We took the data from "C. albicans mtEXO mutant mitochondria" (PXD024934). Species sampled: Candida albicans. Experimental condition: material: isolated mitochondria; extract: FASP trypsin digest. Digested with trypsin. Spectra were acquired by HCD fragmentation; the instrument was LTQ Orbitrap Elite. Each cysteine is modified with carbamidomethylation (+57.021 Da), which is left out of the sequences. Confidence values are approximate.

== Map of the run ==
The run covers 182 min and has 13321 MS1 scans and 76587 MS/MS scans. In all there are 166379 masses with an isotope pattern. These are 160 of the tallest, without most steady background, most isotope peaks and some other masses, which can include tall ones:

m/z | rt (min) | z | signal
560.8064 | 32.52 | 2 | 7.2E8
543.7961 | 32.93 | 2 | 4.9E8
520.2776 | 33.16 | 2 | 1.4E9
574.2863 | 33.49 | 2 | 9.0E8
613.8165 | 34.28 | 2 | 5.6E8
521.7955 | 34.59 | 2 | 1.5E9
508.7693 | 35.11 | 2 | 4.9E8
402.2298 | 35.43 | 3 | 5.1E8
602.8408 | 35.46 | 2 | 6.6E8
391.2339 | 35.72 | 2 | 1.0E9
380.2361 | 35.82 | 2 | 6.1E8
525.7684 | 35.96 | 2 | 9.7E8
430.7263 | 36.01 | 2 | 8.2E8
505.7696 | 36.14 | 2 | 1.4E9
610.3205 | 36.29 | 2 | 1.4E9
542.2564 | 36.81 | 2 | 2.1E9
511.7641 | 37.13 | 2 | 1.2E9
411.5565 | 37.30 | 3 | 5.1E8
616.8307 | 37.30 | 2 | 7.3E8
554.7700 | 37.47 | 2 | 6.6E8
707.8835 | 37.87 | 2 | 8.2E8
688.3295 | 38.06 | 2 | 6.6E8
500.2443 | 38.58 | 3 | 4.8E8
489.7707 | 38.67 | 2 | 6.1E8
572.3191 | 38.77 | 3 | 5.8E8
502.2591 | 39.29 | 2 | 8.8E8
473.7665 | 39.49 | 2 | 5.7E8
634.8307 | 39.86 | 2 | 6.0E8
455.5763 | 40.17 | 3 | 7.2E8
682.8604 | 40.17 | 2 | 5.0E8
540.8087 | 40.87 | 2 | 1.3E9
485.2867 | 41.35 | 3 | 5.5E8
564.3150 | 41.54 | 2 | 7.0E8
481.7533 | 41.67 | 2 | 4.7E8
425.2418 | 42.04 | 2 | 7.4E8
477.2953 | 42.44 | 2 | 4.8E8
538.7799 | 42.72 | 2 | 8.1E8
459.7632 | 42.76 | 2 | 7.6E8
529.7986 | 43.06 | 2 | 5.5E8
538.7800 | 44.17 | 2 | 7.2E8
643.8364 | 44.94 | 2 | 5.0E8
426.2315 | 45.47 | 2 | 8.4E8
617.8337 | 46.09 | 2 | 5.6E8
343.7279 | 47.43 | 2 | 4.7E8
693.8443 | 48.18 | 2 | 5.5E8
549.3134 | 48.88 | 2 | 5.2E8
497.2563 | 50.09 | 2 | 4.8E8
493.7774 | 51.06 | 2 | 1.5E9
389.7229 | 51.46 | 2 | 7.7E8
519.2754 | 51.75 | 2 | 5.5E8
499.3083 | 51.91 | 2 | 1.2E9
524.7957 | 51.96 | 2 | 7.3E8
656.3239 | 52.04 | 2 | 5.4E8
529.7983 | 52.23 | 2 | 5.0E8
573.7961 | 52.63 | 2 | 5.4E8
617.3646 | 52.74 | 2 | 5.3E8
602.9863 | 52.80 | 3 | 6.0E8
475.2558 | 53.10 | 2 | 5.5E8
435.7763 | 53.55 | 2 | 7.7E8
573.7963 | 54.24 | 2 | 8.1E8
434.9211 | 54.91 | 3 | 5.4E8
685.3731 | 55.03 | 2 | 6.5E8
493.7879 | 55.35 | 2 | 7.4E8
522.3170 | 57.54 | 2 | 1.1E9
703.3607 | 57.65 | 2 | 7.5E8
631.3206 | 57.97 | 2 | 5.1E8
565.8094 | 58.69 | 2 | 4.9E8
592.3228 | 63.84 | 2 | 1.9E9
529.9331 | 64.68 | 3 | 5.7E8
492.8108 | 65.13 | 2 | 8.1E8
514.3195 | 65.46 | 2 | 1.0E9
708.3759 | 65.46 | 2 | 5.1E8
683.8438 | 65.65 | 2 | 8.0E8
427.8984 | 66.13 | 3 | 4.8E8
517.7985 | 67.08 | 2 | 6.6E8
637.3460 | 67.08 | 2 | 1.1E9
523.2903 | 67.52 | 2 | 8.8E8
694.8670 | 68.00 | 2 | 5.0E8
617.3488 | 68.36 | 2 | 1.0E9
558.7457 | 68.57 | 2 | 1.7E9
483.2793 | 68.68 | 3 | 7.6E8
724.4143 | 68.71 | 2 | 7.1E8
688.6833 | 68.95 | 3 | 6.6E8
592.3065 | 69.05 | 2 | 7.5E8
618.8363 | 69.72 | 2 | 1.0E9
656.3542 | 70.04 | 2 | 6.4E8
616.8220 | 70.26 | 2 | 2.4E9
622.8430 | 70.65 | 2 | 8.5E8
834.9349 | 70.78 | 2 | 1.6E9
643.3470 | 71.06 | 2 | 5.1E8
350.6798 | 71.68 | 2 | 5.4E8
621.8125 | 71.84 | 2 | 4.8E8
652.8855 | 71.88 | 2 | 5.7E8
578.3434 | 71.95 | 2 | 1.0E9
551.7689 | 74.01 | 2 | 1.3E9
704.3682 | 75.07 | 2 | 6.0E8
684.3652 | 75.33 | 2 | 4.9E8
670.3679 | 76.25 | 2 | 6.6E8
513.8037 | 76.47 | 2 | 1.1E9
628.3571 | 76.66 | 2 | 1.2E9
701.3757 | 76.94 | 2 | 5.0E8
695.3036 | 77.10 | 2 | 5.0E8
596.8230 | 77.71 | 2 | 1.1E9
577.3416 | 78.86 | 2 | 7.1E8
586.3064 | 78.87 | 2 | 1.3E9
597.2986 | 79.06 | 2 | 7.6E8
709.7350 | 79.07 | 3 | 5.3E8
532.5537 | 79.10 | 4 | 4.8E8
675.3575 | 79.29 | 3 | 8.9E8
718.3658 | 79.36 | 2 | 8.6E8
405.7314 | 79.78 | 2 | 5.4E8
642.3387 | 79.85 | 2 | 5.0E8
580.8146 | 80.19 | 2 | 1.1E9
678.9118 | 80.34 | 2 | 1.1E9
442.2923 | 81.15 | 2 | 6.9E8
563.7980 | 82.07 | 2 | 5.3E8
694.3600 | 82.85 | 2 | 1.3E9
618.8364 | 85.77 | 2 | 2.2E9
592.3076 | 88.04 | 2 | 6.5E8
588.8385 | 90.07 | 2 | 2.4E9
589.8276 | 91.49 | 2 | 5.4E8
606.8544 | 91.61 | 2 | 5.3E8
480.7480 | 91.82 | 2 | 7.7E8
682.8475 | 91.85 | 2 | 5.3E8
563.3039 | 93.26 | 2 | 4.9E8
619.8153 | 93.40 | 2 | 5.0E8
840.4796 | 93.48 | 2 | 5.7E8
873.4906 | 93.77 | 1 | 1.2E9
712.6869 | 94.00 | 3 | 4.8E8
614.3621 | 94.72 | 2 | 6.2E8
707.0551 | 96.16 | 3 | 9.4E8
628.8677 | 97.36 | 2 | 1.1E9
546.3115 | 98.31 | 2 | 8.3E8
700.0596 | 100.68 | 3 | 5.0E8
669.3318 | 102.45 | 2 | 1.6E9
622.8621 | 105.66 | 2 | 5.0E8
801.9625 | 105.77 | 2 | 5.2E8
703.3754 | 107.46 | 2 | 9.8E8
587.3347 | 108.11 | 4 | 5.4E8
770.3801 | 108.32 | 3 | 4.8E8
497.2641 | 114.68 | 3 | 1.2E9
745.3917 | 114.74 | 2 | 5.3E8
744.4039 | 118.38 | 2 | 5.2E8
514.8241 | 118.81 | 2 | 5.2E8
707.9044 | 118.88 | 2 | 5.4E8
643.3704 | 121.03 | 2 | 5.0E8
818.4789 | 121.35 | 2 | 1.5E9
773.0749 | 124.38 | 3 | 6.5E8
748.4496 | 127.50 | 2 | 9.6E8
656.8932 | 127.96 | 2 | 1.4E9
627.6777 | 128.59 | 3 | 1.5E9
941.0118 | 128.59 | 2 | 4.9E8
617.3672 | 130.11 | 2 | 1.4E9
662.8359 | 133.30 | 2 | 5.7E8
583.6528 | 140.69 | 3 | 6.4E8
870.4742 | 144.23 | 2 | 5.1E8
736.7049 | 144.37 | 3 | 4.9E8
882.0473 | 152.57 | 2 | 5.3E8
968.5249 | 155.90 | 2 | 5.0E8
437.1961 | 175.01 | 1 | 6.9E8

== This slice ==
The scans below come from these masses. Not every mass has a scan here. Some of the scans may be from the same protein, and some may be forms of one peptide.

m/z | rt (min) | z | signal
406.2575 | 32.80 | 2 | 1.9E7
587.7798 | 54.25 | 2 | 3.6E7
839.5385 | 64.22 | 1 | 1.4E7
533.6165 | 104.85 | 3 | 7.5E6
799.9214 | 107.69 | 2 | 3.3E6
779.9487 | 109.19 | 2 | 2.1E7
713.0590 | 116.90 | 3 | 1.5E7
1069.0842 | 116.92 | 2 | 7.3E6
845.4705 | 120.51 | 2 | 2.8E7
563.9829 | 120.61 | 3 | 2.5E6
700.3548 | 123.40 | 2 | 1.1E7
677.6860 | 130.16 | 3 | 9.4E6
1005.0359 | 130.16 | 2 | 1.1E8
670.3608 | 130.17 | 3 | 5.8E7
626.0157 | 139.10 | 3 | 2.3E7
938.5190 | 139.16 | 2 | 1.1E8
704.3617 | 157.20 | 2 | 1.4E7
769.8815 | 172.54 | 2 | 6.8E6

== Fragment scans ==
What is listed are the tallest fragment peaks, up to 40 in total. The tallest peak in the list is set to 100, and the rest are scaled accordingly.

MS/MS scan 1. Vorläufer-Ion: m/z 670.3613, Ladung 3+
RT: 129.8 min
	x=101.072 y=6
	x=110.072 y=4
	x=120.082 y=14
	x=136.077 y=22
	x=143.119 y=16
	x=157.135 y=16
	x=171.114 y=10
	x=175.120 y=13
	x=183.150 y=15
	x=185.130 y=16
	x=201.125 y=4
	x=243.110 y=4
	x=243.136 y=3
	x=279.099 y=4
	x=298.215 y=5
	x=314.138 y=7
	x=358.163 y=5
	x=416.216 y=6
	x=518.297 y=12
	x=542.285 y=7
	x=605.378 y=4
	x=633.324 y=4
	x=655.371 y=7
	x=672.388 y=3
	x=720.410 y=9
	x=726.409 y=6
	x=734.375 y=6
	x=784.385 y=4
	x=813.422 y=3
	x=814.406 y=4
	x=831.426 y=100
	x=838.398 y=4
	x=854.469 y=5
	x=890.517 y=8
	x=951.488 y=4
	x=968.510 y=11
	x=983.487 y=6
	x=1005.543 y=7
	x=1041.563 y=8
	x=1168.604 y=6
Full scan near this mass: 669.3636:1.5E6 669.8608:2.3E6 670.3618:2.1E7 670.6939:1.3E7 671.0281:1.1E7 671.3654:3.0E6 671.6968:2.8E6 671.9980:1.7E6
Proposed sequence: ALLEDLAQNPIPTDLTER, 0.99
From: Mitochondrial import receptor subunit TOM20 (TOM20, Q5AIA0)
Ion assignments: 101.072 is Q immonium, 157.135 is a2, 175.120 is y1, 185.130 is b2, 243.110 is internal QN, 243.136 is internal LE, 298.215 is b3, 314.138 is internal PTD, 358.163 is internal LED, 416.216 is y7++, 518.297 is y4, 542.285 is b5, 633.324 is y5, 655.371 is b6, 726.409 is b7, 734.375 is y6, 813.422 is y7-H2O, 814.406 is y7-NH3, 831.426 is y7, 854.469 is b8, 951.488 is b9-NH3, 968.510 is b9, 1041.563 is y9

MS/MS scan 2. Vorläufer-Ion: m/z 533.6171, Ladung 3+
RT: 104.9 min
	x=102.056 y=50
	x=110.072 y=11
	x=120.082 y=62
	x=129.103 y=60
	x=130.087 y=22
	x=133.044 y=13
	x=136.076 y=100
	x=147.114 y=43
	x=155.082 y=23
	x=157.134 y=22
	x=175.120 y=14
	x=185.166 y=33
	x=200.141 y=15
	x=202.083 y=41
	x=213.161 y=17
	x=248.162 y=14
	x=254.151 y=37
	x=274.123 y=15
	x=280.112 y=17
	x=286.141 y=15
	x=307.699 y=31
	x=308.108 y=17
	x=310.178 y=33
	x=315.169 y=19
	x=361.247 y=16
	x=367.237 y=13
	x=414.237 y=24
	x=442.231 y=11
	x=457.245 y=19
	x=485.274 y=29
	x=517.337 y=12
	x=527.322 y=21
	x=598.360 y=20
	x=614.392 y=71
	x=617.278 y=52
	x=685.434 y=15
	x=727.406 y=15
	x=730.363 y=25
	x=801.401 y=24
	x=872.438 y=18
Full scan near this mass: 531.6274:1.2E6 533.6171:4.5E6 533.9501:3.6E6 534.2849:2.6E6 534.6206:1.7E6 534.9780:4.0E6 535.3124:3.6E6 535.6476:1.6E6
Proposed sequence: AKVDAIEAAICFYK, 0.99
From: Mitochondrial import receptor subunit TOM20 (TOM20, Q5AIA0)
Ion assignments: 102.056 is E immonium, 120.082 is F immonium, 129.103 is y1-H2O, 130.087 is y1-NH3, 133.044 is C(cam) immonium, 136.076 is Y immonium, 147.114 is y1, 200.141 is b2, 274.123 is internal IC, 280.112 is internal CF-CO, 286.141 is internal VDA, 308.108 is internal CF, 310.178 is y2, 414.237 is b4, 457.245 is y3, 485.274 is b5, 598.360 is b6, 617.278 is y4, 727.406 is b7, 730.363 is y5, 801.401 is y6, 872.438 is y7

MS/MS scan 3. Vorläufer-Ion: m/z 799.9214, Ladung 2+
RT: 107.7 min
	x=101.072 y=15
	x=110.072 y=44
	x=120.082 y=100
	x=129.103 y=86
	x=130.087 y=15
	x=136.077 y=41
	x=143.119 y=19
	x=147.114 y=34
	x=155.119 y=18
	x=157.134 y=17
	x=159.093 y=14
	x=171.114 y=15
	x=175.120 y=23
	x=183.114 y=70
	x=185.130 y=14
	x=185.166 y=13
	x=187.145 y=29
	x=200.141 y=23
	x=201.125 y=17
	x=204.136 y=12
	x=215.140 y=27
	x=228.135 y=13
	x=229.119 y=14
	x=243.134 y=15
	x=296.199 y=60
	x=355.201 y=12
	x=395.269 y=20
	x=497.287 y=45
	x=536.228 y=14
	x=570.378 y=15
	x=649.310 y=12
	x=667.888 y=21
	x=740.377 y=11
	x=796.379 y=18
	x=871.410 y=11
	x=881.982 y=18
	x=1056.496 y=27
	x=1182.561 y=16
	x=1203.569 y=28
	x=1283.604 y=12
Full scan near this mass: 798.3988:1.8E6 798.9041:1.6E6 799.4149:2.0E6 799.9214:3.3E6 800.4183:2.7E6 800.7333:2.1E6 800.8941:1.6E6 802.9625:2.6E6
Proposed sequence: AKVDAIEAAICFYK, 0.60; or none of these, 0.40
From: Mitochondrial import receptor subunit TOM20 (TOM20, Q5AIA0), if the peptide is right
Ion assignments: 120.082 is F immonium, 129.103 is y1-H2O, 130.087 is y1-NH3, 136.077 is Y immonium, 147.114 is y1, 183.114 is b2-NH3, 200.141 is b2, 355.201 is b7-H2O++, 1283.604 is y11-NH3

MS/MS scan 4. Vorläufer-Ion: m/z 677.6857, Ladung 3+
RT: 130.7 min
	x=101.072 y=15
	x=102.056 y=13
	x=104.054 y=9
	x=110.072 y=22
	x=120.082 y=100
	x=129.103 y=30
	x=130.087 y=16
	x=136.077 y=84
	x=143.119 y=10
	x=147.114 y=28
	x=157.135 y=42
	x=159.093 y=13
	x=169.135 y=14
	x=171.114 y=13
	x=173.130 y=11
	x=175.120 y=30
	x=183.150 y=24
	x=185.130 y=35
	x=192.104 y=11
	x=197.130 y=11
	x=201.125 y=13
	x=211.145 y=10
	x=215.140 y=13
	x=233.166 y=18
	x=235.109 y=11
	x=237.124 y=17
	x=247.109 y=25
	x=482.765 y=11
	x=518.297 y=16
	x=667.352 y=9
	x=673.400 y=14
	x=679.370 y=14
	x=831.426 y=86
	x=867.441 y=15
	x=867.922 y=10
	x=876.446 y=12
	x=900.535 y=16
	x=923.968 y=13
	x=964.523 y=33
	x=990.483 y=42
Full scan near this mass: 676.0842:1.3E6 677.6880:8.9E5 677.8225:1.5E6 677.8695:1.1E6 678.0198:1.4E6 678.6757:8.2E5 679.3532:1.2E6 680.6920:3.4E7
Proposed sequence: ALLEDLAQNPIPTDLTER with a sodium ion in place of a proton (+21.982 Da); the site is not settled, 0.40; or none of these, 0.60
From: Mitochondrial import receptor subunit TOM20 (TOM20, Q5AIA0), if the peptide is right
Ion assignments: 101.072 is Q immonium, 102.056 is E immonium, 157.135 is a2, 175.120 is y1, 185.130 is b2, 518.297 is y4, 831.426 is y7, 876.446 is b8, 923.968 is y16++

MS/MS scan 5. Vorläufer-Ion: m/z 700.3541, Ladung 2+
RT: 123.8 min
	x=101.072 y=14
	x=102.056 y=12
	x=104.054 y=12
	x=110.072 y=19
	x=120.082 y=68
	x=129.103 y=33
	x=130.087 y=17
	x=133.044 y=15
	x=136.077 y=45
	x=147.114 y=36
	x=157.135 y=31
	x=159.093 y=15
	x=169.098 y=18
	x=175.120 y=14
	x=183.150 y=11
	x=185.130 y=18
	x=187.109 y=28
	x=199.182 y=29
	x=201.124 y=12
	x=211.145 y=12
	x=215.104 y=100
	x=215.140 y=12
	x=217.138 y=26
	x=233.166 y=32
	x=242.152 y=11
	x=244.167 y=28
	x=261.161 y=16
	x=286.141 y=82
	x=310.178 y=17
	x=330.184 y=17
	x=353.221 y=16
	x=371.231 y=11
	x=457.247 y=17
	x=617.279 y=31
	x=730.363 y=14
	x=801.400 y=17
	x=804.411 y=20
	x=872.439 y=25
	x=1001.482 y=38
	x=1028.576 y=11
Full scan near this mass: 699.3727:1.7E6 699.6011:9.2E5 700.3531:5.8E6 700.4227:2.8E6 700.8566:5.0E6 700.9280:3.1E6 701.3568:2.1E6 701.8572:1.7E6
Relative to scan 2, the neutral mass is about 199.14 Da lighter. Shared peaks include that scan's y1, y2, y3, y4, y5, y6 and y7. Moved by the same mass: scan 2's b4 to 215.104 (b2 here), b5 to 286.141 (b3 here).
Proposed sequence: VDAIEAAICFYK, 0.99
From: Mitochondrial import receptor subunit TOM20 (TOM20, Q5AIA0)
Ion assignments: 102.056 is E immonium, 120.082 is F immonium, 129.103 is y1-H2O, 130.087 is y1-NH3, 133.044 is C(cam) immonium, 136.077 is Y immonium, 147.114 is y1, 157.135 is internal AI-CO, 185.130 is internal AI, 187.109 is a2, 215.104 is b2, 286.141 is b3, 310.178 is y2, 457.247 is y3, 617.279 is y4, 730.363 is y5, 801.400 is y6, 872.439 is y7, 1001.482 is y8

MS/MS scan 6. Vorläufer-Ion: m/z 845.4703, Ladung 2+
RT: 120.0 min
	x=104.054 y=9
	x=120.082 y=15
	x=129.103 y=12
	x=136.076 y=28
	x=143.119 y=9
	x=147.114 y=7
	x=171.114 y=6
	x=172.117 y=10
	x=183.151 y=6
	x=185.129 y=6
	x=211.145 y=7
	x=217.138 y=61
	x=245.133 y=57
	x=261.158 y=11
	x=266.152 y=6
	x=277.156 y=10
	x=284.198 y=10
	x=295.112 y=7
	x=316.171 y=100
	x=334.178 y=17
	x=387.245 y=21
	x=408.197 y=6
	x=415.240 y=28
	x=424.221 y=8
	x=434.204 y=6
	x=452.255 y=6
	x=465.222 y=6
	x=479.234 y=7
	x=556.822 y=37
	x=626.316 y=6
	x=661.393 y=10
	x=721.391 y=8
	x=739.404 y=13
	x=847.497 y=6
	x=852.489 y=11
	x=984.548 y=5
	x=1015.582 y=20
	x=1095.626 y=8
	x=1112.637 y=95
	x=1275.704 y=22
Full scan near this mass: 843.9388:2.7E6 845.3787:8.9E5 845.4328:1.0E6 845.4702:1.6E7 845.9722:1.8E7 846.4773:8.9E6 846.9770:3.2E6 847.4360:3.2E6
Proposed sequence: MIAVYPPASVSSILNK, 0.99
From: Mitochondrial import receptor subunit TOM20 (TOM20, Q5AIA0)
Ion assignments: 104.054 is M immonium, 129.103 is y1-H2O, 136.076 is Y immonium, 143.119 is internal AV-CO, 147.114 is y1, 171.114 is internal AV, 185.129 is internal IA, 217.138 is a2, 245.133 is b2, 261.158 is y2, 266.152 is internal PPA, 284.198 is internal IAV, 316.171 is b3, 334.178 is internal AVY, 387.245 is a4, 415.240 is b4, 452.255 is internal PPASV, 556.822 is y11++, 661.393 is y6, 847.497 is y8, 1015.582 is y10, 1112.637 is y11, 1275.704 is y12

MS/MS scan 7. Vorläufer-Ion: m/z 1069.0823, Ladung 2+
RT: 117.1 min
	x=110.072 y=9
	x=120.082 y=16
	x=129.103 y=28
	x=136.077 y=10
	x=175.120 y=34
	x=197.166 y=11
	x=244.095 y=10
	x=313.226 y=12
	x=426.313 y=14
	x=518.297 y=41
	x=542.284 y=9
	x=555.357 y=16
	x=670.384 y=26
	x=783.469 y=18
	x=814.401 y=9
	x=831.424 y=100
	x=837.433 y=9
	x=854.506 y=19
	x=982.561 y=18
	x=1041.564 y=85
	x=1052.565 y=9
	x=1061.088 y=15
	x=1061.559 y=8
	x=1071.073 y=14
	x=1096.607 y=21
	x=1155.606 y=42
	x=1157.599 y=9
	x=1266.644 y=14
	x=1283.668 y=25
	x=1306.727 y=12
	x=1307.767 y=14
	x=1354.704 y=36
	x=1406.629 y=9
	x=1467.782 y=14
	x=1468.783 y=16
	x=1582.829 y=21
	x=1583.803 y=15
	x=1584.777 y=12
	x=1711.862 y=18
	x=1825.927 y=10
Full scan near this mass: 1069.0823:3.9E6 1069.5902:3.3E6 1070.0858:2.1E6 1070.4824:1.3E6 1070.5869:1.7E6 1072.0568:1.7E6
Relative to scan 1, the neutral mass is about 128.09 Da heavier. Shared peaks include scan 1's y1, y4, y7 and y9. Moved by the same mass: that scan's b2 to 313.226 (b3 here), b3 to 426.313 (b4 here), b5 to 670.384 (b6 here), b6 to 783.469 (b7 here), b7 to 854.506 (b8 here).
Proposed sequence: KALLEDLAQNPIPTDLTER, 0.99
From: Mitochondrial import receptor subunit TOM20 (TOM20, Q5AIA0)
Ion assignments: 175.120 is y1, 313.226 is b3, 426.313 is b4, 518.297 is y4, 555.357 is b5, 670.384 is b6, 783.469 is b7, 814.401 is y7-NH3, 831.424 is y7, 854.506 is b8, 982.561 is b9, 1041.564 is y9, 1096.607 is b10, 1155.606 is y10, 1266.644 is y11-NH3, 1283.668 is y11, 1306.727 is b12, 1354.704 is y12, 1467.782 is y13, 1468.783 is y13 isotope, 1582.829 is y14, 1711.862 is y15

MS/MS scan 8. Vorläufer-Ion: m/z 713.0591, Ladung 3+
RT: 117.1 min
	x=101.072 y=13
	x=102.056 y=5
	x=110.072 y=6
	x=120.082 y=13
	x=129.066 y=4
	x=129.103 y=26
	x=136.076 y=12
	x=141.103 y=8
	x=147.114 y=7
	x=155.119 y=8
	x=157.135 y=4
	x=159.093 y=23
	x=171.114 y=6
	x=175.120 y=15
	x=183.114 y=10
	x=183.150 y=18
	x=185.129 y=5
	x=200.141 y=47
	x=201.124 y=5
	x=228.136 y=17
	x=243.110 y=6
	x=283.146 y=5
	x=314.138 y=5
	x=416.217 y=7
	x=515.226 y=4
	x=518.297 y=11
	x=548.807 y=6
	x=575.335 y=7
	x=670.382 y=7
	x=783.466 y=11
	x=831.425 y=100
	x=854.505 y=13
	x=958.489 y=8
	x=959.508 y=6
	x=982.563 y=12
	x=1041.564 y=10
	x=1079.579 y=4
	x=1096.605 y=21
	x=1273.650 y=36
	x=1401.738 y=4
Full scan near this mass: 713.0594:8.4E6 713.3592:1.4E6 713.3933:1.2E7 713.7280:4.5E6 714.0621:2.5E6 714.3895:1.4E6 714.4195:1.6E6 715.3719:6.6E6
The same neutral mass as scan 7, at another charge and at about the same time. The peaks in common include that scan's b7, b8, b9, b10, y1, y4, y7 and y9.
Proposed sequence: KALLEDLAQNPIPTDLTER, 0.99
From: Mitochondrial import receptor subunit TOM20 (TOM20, Q5AIA0)
Ion assignments: 101.072 is Q immonium, 102.056 is E immonium, 157.135 is internal AL-CO, 175.120 is y1, 183.114 is b2-NH3, 185.129 is internal AL, 200.141 is b2, 243.110 is internal QN, 314.138 is internal PTD, 416.217 is y7++, 518.297 is y4, 548.807 is b10++, 670.382 is b6, 783.466 is b7, 831.425 is y7, 854.505 is b8, 982.563 is b9, 1041.564 is y9, 1079.579 is b10-NH3, 1096.605 is b10

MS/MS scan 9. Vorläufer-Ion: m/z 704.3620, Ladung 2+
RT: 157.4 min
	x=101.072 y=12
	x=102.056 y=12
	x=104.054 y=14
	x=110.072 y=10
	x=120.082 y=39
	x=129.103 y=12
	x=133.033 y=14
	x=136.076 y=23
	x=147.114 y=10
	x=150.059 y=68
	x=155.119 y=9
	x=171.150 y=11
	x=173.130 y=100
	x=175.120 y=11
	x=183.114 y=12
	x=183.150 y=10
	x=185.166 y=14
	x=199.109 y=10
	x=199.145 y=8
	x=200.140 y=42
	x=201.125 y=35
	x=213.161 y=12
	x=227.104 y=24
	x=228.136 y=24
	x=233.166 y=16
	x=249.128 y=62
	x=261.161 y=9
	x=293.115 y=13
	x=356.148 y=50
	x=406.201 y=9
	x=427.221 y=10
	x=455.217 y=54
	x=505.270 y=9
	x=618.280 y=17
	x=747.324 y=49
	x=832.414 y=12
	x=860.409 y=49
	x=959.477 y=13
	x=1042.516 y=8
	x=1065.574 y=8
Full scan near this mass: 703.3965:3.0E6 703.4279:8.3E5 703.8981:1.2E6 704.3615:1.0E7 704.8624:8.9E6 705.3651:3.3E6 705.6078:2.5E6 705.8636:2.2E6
Proposed sequence: TVPEEVYELVVM, 0.70; or none of these, 0.30
From: Mitochondrial import receptor subunit TOM20 (TOM20, Q5AIA0), if the peptide is right
Ion assignments: 102.056 is E immonium, 104.054 is M immonium, 136.076 is Y immonium, 150.059 is y1, 173.130 is a2, 183.114 is b2-H2O, 201.125 is b2, 249.128 is y2, 356.148 is internal PEE, 406.201 is internal YEL, 427.221 is b4, 455.217 is internal VPEE, 618.280 is internal PEEVY, 747.324 is internal PEEVYE, 1042.516 is b9-H2O

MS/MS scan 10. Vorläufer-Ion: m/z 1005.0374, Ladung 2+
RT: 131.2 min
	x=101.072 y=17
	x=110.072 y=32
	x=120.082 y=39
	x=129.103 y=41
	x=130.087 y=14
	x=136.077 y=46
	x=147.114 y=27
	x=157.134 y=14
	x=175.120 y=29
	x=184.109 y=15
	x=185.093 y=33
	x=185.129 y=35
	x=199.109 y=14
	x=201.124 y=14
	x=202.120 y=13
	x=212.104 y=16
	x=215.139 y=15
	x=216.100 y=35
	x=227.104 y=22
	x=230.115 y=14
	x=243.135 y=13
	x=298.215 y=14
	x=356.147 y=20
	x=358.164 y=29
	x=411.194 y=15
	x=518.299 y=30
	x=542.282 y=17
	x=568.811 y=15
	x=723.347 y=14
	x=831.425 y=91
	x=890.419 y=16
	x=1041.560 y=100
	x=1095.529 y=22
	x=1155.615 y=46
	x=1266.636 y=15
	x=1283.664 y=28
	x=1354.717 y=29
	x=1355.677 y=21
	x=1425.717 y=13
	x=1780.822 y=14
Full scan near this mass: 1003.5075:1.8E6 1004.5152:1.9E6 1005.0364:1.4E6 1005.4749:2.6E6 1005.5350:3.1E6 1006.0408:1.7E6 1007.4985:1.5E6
Same neutral mass as scan 1, in a different charge state. Recurring here: that scan's b2, b3, b5, y1, y4, y7 and y9.
Proposed sequence: ALLEDLAQNPIPTDLTER, 0.99
From: Mitochondrial import receptor subunit TOM20 (TOM20, Q5AIA0)
Ion assignments: 101.072 is Q immonium, 157.134 is a2, 175.120 is y1, 184.109 is internal NP-CO, 185.129 is b2, 199.109 is internal PT, 212.104 is internal NP, 215.139 is internal LT, 243.135 is internal LE, 298.215 is b3, 358.164 is internal LED, 518.299 is y4, 542.282 is b5, 831.425 is y7, 1041.560 is y9, 1155.615 is y10, 1266.636 is y11-NH3, 1283.664 is y11, 1354.717 is y12

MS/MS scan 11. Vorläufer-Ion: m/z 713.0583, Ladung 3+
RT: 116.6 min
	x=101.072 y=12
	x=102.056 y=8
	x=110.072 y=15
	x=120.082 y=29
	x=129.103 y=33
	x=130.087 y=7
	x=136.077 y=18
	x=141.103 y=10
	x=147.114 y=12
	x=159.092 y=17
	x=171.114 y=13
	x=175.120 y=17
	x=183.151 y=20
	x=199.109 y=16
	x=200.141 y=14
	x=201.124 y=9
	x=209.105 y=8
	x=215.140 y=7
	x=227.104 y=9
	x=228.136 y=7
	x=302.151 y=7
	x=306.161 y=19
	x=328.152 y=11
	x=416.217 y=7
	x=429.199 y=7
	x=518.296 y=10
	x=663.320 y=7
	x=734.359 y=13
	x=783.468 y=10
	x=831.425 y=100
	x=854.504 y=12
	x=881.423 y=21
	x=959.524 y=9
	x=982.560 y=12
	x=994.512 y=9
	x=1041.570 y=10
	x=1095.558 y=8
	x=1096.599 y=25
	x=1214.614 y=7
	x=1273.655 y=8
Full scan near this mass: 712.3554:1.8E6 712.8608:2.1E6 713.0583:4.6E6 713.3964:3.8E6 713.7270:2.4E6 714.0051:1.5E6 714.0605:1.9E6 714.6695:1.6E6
Same precursor as scan 8. Recurring here: scan 8's b8, b9, b10, y1, y4, y7, y7++ and y9.
Proposed sequence: KALLEDLAQNPIPTDLTER, 0.99
From: Mitochondrial import receptor subunit TOM20 (TOM20, Q5AIA0)
Ion assignments: 101.072 is Q immonium, 102.056 is E immonium, 175.120 is y1, 200.141 is b2, 416.217 is y7++, 429.199 is internal EDLA, 518.296 is y4, 783.468 is b7, 831.425 is y7, 854.504 is b8, 982.560 is b9, 1041.570 is y9, 1096.599 is b10

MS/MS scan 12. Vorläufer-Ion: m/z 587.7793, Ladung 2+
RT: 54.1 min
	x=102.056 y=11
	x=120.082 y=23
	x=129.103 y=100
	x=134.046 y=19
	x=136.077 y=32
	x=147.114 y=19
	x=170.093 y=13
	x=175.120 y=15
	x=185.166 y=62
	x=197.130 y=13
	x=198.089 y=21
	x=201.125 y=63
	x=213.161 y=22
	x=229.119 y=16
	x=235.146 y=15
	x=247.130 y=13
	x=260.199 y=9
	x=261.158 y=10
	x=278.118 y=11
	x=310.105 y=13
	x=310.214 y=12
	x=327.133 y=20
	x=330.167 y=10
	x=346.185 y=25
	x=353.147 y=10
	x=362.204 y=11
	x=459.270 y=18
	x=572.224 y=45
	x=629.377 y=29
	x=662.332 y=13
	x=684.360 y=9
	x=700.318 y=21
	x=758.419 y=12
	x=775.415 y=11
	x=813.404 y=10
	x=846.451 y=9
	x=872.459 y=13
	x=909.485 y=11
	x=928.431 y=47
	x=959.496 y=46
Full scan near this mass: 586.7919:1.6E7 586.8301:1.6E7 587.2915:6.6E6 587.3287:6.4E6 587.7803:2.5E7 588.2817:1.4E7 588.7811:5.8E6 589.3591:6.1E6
Proposed sequence: DLKPTEEDLD, 0.99
From: Mitochondrial import receptor subunit TOM20 (TOM20, Q5AIA0)
Ion assignments: 102.056 is E immonium, 134.046 is y1, 201.125 is a2, 229.119 is b2, 247.130 is y2, 572.224 is internal PTEED, 684.360 is b6, 813.404 is b7, 928.431 is b8
Another precursor seems to contribute: VLSNEGLIGNR [z=2] - 175.120 is y1, 213.161 is b2, 346.185 is y3, 459.270 is y4, 629.377 is y6, 758.419 is y7, 872.459 is y8, 959.496 is y9

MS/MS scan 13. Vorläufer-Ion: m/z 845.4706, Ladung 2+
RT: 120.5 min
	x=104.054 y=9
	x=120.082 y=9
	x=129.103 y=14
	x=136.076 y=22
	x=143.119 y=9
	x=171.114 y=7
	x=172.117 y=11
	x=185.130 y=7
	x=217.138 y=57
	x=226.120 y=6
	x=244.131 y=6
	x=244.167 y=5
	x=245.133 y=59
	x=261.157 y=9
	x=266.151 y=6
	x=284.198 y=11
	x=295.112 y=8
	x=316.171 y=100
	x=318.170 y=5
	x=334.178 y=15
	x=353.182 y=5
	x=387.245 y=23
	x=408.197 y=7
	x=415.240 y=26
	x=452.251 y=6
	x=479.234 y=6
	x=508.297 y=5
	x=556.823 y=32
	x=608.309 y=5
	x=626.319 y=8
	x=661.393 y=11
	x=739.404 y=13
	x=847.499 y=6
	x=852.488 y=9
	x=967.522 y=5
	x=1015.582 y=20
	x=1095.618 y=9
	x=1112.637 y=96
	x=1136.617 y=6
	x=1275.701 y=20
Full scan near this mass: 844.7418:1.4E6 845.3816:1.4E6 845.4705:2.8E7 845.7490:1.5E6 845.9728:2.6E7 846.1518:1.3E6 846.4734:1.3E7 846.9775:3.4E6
Same precursor as scan 6. Shared peaks include scan 6's b4, y2, y6, y8, y10, y11, y11++ and y12.
Proposed sequence: MIAVYPPASVSSILNK, 0.99
From: Mitochondrial import receptor subunit TOM20 (TOM20, Q5AIA0)
Ion assignments: 104.054 is M immonium, 129.103 is y1-H2O, 136.076 is Y immonium, 143.119 is internal AV-CO, 171.114 is internal AV, 185.130 is internal IA, 217.138 is a2, 244.131 is y2-NH3, 245.133 is b2, 261.157 is y2, 266.151 is internal PPA, 284.198 is internal IAV, 316.171 is b3, 334.178 is internal AVY, 353.182 is internal PPAS, 387.245 is a4, 415.240 is b4, 452.251 is internal PPASV, 508.297 is y10++, 556.823 is y11++, 661.393 is y6, 847.499 is y8, 1015.582 is y10, 1095.618 is y11-NH3, 1112.637 is y11, 1275.701 is y12

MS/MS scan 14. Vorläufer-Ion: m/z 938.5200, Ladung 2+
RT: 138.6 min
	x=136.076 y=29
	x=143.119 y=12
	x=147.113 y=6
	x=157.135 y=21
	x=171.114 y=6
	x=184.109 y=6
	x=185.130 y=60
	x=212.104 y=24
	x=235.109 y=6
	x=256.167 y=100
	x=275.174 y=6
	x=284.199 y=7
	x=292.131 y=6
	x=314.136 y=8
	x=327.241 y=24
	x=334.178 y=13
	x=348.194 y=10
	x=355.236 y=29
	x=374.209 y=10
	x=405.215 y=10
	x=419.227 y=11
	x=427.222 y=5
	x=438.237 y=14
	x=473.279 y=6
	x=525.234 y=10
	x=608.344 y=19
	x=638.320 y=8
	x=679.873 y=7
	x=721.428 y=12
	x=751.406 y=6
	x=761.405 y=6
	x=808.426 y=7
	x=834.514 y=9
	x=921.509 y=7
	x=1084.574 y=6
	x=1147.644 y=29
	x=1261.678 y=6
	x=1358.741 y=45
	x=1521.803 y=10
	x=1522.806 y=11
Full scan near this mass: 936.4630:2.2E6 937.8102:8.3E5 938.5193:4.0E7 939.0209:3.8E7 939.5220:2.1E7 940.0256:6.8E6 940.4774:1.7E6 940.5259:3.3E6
Proposed sequence: ALAVYPNPTDILGIYQK, 0.99
From: Mitochondrial import receptor subunit TOM20 (TOM20, Q5AIA0)
Ion assignments: 136.076 is Y immonium, 143.119 is internal AV-CO, 147.113 is y1, 157.135 is a2, 171.114 is internal AV, 184.109 is internal PN-CO, 185.130 is b2, 212.104 is internal PN, 256.167 is b3, 275.174 is y2, 284.199 is internal LAV, 292.131 is internal YQ, 314.136 is internal PTD, 327.241 is a4, 334.178 is internal AVY, 355.236 is b4, 405.215 is internal IYQ, 427.222 is internal PTDI, 438.237 is y3, 525.234 is internal PNPTD, 608.344 is y5, 638.320 is internal PNPTDI, 679.873 is y12++, 721.428 is y6, 761.405 is y13++, 834.514 is y7, 1147.644 is y10, 1261.678 is y11, 1358.741 is y12, 1521.803 is y13, 1522.806 is y13 isotope

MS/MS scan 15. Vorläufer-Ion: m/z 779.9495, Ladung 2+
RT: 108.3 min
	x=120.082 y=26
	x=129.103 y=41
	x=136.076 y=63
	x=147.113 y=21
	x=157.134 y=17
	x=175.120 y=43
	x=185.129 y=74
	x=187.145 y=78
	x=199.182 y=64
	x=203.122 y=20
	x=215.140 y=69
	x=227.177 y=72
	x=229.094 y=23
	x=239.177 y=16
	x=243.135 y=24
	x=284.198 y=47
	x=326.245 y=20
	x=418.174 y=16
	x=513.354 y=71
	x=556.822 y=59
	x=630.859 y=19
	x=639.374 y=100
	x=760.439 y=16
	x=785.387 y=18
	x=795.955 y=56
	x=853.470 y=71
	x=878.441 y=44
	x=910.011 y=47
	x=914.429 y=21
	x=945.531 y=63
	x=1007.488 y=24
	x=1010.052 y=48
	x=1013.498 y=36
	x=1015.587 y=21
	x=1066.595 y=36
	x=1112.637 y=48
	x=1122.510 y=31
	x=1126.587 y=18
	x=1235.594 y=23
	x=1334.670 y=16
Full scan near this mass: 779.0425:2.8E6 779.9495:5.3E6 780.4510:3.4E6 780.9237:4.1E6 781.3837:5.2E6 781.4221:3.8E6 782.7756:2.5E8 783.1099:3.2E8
Compared with scan 6, the neutral mass is about 131.04 Da lighter. The peaks in common include scan 6's y1, y10, y11 and y11++. Moved by the same mass: that scan's b3 to 185.129 (b2 here), b4 to 284.198 (b3 here).
Proposed sequence: IAVYPPASVSSILNK, 0.90
From: Mitochondrial import receptor subunit TOM20 (TOM20, Q5AIA0)
Ion assignments: 129.103 is y1-H2O, 136.076 is Y immonium, 147.113 is y1, 157.134 is a2, 185.129 is b2, 284.198 is b3, 556.822 is y11++, 1015.587 is y10, 1112.637 is y11

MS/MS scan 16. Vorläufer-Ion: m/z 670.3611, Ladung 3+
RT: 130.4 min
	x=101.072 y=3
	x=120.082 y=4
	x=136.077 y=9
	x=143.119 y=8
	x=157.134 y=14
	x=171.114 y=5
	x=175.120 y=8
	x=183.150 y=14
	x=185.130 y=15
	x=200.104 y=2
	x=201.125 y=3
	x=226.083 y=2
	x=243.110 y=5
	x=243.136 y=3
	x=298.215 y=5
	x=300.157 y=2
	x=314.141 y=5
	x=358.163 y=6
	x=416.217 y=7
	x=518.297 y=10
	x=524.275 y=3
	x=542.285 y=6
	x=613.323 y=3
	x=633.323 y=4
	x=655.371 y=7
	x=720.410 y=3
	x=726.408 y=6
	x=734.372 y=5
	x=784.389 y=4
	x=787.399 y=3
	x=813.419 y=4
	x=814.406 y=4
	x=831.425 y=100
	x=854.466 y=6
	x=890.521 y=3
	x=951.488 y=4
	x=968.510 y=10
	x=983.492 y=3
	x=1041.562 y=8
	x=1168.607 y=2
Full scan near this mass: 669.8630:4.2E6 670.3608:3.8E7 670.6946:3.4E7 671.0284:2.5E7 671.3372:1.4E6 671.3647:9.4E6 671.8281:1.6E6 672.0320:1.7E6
Same precursor as scan 1. The peaks in common include scan 1's b9, y1, y4, y5, y6, y7, y7++ and y9.
Proposed sequence: ALLEDLAQNPIPTDLTER, 0.99
From: Mitochondrial import receptor subunit TOM20 (TOM20, Q5AIA0)
Ion assignments: 101.072 is Q immonium, 157.134 is a2, 175.120 is y1, 185.130 is b2, 200.104 is internal AQ, 243.110 is internal QN, 243.136 is internal LE, 298.215 is b3, 300.157 is internal DLA, 358.163 is internal LED, 416.217 is y7++, 518.297 is y4, 524.275 is b5-H2O, 542.285 is b5, 633.323 is y5, 655.371 is b6, 726.408 is b7, 734.372 is y6, 813.419 is y7-H2O, 814.406 is y7-NH3, 831.425 is y7, 854.466 is b8, 951.488 is b9-NH3, 968.510 is b9, 1041.562 is y9

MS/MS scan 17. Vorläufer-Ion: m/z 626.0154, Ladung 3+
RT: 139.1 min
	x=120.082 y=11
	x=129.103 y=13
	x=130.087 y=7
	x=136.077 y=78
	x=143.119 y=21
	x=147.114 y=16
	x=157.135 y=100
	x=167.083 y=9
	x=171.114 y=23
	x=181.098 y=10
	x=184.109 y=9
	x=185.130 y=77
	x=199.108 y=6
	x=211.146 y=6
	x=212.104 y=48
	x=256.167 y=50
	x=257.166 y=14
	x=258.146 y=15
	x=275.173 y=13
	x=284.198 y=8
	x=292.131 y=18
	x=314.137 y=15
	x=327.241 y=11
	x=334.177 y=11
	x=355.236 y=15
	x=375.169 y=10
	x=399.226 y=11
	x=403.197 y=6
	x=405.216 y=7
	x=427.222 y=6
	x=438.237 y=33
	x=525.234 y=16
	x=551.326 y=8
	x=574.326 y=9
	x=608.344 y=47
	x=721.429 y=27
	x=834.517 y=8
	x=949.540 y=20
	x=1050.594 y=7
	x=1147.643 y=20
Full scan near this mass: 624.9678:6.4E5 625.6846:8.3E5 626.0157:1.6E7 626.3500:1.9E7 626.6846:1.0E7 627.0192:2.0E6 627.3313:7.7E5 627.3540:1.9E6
The same neutral mass as scan 14, in a different charge state and at about the same time. The peaks in common include scan 14's b4, y1, y2, y3, y5, y6, y7 and y10.
Proposed sequence: ALAVYPNPTDILGIYQK, 0.99
From: Mitochondrial import receptor subunit TOM20 (TOM20, Q5AIA0)
Ion assignments: 129.103 is y1-H2O, 130.087 is y1-NH3, 136.077 is Y immonium, 143.119 is internal AV-CO, 147.114 is y1, 157.135 is a2, 171.114 is internal AV, 181.098 is internal PT-H2O, 184.109 is internal PN-CO, 185.130 is b2, 199.108 is internal PT, 212.104 is internal PN, 256.167 is b3, 258.146 is y2-NH3, 275.173 is y2, 284.198 is internal LAV, 292.131 is internal YQ, 314.137 is internal PTD, 327.241 is a4, 334.177 is internal AVY, 355.236 is b4, 375.169 is internal YPN, 399.226 is internal DILG, 405.216 is internal IYQ, 427.222 is internal PTDI, 438.237 is y3, 525.234 is internal PNPTD, 551.326 is y4, 574.326 is y10++, 608.344 is y5, 721.429 is y6, 834.517 is y7, 949.540 is y8, 1050.594 is y9, 1147.643 is y10

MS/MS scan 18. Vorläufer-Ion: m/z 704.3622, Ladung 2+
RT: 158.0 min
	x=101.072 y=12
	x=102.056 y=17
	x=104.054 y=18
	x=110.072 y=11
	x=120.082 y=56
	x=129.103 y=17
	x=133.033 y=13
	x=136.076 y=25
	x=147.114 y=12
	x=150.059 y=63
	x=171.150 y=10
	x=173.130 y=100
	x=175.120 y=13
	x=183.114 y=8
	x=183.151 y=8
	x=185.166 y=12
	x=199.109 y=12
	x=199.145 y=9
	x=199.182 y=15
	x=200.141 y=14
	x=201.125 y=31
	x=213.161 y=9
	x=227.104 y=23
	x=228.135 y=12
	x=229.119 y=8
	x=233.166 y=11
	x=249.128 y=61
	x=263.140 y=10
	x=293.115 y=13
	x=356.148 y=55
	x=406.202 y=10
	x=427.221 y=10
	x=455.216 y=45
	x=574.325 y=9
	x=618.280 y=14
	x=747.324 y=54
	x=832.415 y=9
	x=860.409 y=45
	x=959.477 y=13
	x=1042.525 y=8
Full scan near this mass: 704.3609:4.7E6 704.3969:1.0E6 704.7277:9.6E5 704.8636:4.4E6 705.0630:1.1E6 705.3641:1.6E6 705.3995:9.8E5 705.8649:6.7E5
Proposed sequence: TVPEEVYELVVM, 0.70; or none of these, 0.30
From: Mitochondrial import receptor subunit TOM20 (TOM20, Q5AIA0), if the peptide is right
Ion assignments: 102.056 is E immonium, 104.054 is M immonium, 136.076 is Y immonium, 150.059 is y1, 173.130 is a2, 183.114 is b2-H2O, 201.125 is b2, 249.128 is y2, 356.148 is internal PEE, 427.221 is b4, 455.216 is internal VPEE, 618.280 is internal PEEVY, 747.324 is internal PEEVYE, 1042.525 is b9-H2O

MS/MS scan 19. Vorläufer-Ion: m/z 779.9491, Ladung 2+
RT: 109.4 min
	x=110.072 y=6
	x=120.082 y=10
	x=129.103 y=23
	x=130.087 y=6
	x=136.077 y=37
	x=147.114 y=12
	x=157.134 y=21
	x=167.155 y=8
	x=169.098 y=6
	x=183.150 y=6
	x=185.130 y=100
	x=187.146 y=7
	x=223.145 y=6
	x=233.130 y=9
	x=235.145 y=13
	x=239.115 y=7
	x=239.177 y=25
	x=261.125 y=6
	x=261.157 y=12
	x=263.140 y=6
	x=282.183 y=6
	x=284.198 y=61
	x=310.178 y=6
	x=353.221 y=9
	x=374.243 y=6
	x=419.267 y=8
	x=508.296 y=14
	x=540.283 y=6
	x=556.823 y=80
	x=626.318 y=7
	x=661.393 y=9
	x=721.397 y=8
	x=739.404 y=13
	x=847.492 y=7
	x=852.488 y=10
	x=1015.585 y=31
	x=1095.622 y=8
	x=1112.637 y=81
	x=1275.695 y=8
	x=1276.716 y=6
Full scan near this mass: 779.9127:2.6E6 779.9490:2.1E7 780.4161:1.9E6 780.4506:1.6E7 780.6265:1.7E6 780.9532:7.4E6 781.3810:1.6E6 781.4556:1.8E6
Same precursor as scan 15. Recurring here: that scan's b2, b3, y1, y10, y11 and y11++.
Proposed sequence: IAVYPPASVSSILNK, 0.99
From: Mitochondrial import receptor subunit TOM20 (TOM20, Q5AIA0)
Ion assignments: 129.103 is y1-H2O, 130.087 is y1-NH3, 136.077 is Y immonium, 147.114 is y1, 157.134 is a2, 169.098 is internal PA, 185.130 is b2, 233.130 is internal YP-CO, 235.145 is internal VY-CO, 261.125 is internal YP, 261.157 is y2, 263.140 is internal VY, 284.198 is b3, 374.243 is y3, 508.296 is y10++, 556.823 is y11++, 661.393 is y6, 847.492 is y8, 1015.585 is y10, 1112.637 is y11, 1275.695 is y12

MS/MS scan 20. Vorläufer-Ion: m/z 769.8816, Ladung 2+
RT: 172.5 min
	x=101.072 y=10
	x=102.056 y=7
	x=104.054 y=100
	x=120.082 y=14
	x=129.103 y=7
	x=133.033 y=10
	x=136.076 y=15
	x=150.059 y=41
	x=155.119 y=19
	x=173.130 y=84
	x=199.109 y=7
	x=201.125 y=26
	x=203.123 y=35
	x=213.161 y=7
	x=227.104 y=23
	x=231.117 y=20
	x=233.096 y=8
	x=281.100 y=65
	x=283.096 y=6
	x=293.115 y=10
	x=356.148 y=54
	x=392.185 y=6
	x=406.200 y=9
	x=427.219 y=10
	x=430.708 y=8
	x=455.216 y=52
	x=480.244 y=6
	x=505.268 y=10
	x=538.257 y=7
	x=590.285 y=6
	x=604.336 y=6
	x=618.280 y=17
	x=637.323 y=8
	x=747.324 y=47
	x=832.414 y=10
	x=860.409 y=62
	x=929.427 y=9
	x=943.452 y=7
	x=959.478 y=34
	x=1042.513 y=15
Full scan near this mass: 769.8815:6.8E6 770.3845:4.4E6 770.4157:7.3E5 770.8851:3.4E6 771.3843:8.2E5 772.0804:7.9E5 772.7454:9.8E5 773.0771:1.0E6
Proposed sequence: TVPEEVYELVVMM, 0.85; or none of these, 0.15
From: Mitochondrial import receptor subunit TOM20 (TOM20, Q5AIA0)
Ion assignments: 102.056 is E immonium, 104.054 is M immonium, 136.076 is Y immonium, 150.059 is y1, 173.130 is a2, 199.109 is internal PE-CO, 201.125 is b2, 203.123 is internal VM-CO, 213.161 is internal LV, 227.104 is internal PE, 231.117 is internal VM, 281.100 is y2, 293.115 is internal YE, 356.148 is internal PEE, 392.185 is internal EVY, 406.200 is internal YEL, 427.219 is b4, 455.216 is internal VPEE, 505.268 is internal VYEL, 538.257 is b5-H2O, 618.280 is internal PEEVY, 637.323 is b6-H2O, 747.324 is internal PEEVYE, 929.427 is b8-H2O, 1042.513 is b9-H2O

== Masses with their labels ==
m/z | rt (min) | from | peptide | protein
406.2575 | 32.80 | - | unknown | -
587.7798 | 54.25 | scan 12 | DLKPTEEDLD | TOM20
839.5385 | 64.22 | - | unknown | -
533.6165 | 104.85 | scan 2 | AKVDAIEAAICFYK | TOM20
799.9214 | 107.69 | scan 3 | AKVDAIEAAICFYK (uncertain) | TOM20, if the peptide is right
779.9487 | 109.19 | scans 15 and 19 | IAVYPPASVSSILNK | TOM20
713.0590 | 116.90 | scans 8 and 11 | KALLEDLAQNPIPTDLTER | TOM20
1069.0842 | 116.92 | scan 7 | KALLEDLAQNPIPTDLTER | TOM20
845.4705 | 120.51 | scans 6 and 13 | MIAVYPPASVSSILNK | TOM20
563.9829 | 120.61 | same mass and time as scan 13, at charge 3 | MIAVYPPASVSSILNK | TOM20
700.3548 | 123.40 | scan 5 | VDAIEAAICFYK | TOM20
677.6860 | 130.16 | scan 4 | ALLEDLAQNPIPTDLTER and a sodium ion in place of a proton (+21.982 Da), position not fixed by the fragments (only a guess) | TOM20, if the peptide is right
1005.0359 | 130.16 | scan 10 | ALLEDLAQNPIPTDLTER | TOM20
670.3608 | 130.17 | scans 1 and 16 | ALLEDLAQNPIPTDLTER | TOM20
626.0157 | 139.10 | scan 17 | ALAVYPNPTDILGIYQK | TOM20
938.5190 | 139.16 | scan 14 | ALAVYPNPTDILGIYQK | TOM20
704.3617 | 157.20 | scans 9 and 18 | TVPEEVYELVVM (uncertain) | TOM20, if the peptide is right
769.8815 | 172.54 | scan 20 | TVPEEVYELVVMM | TOM20

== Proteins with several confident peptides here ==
- Scans 1, 2, 5, 6, 7, 8, 10, 11, 12, 13, 14, 15, 16, 17, 19 and 20: 9 peptides of Mitochondrial import receptor subunit TOM20 (TOM20, Q5AIA0). These scans cover residues 64-82, 97-155 and 162-171 of its 171 residues. Scans 3, 4, 9 and 18 may belong here too.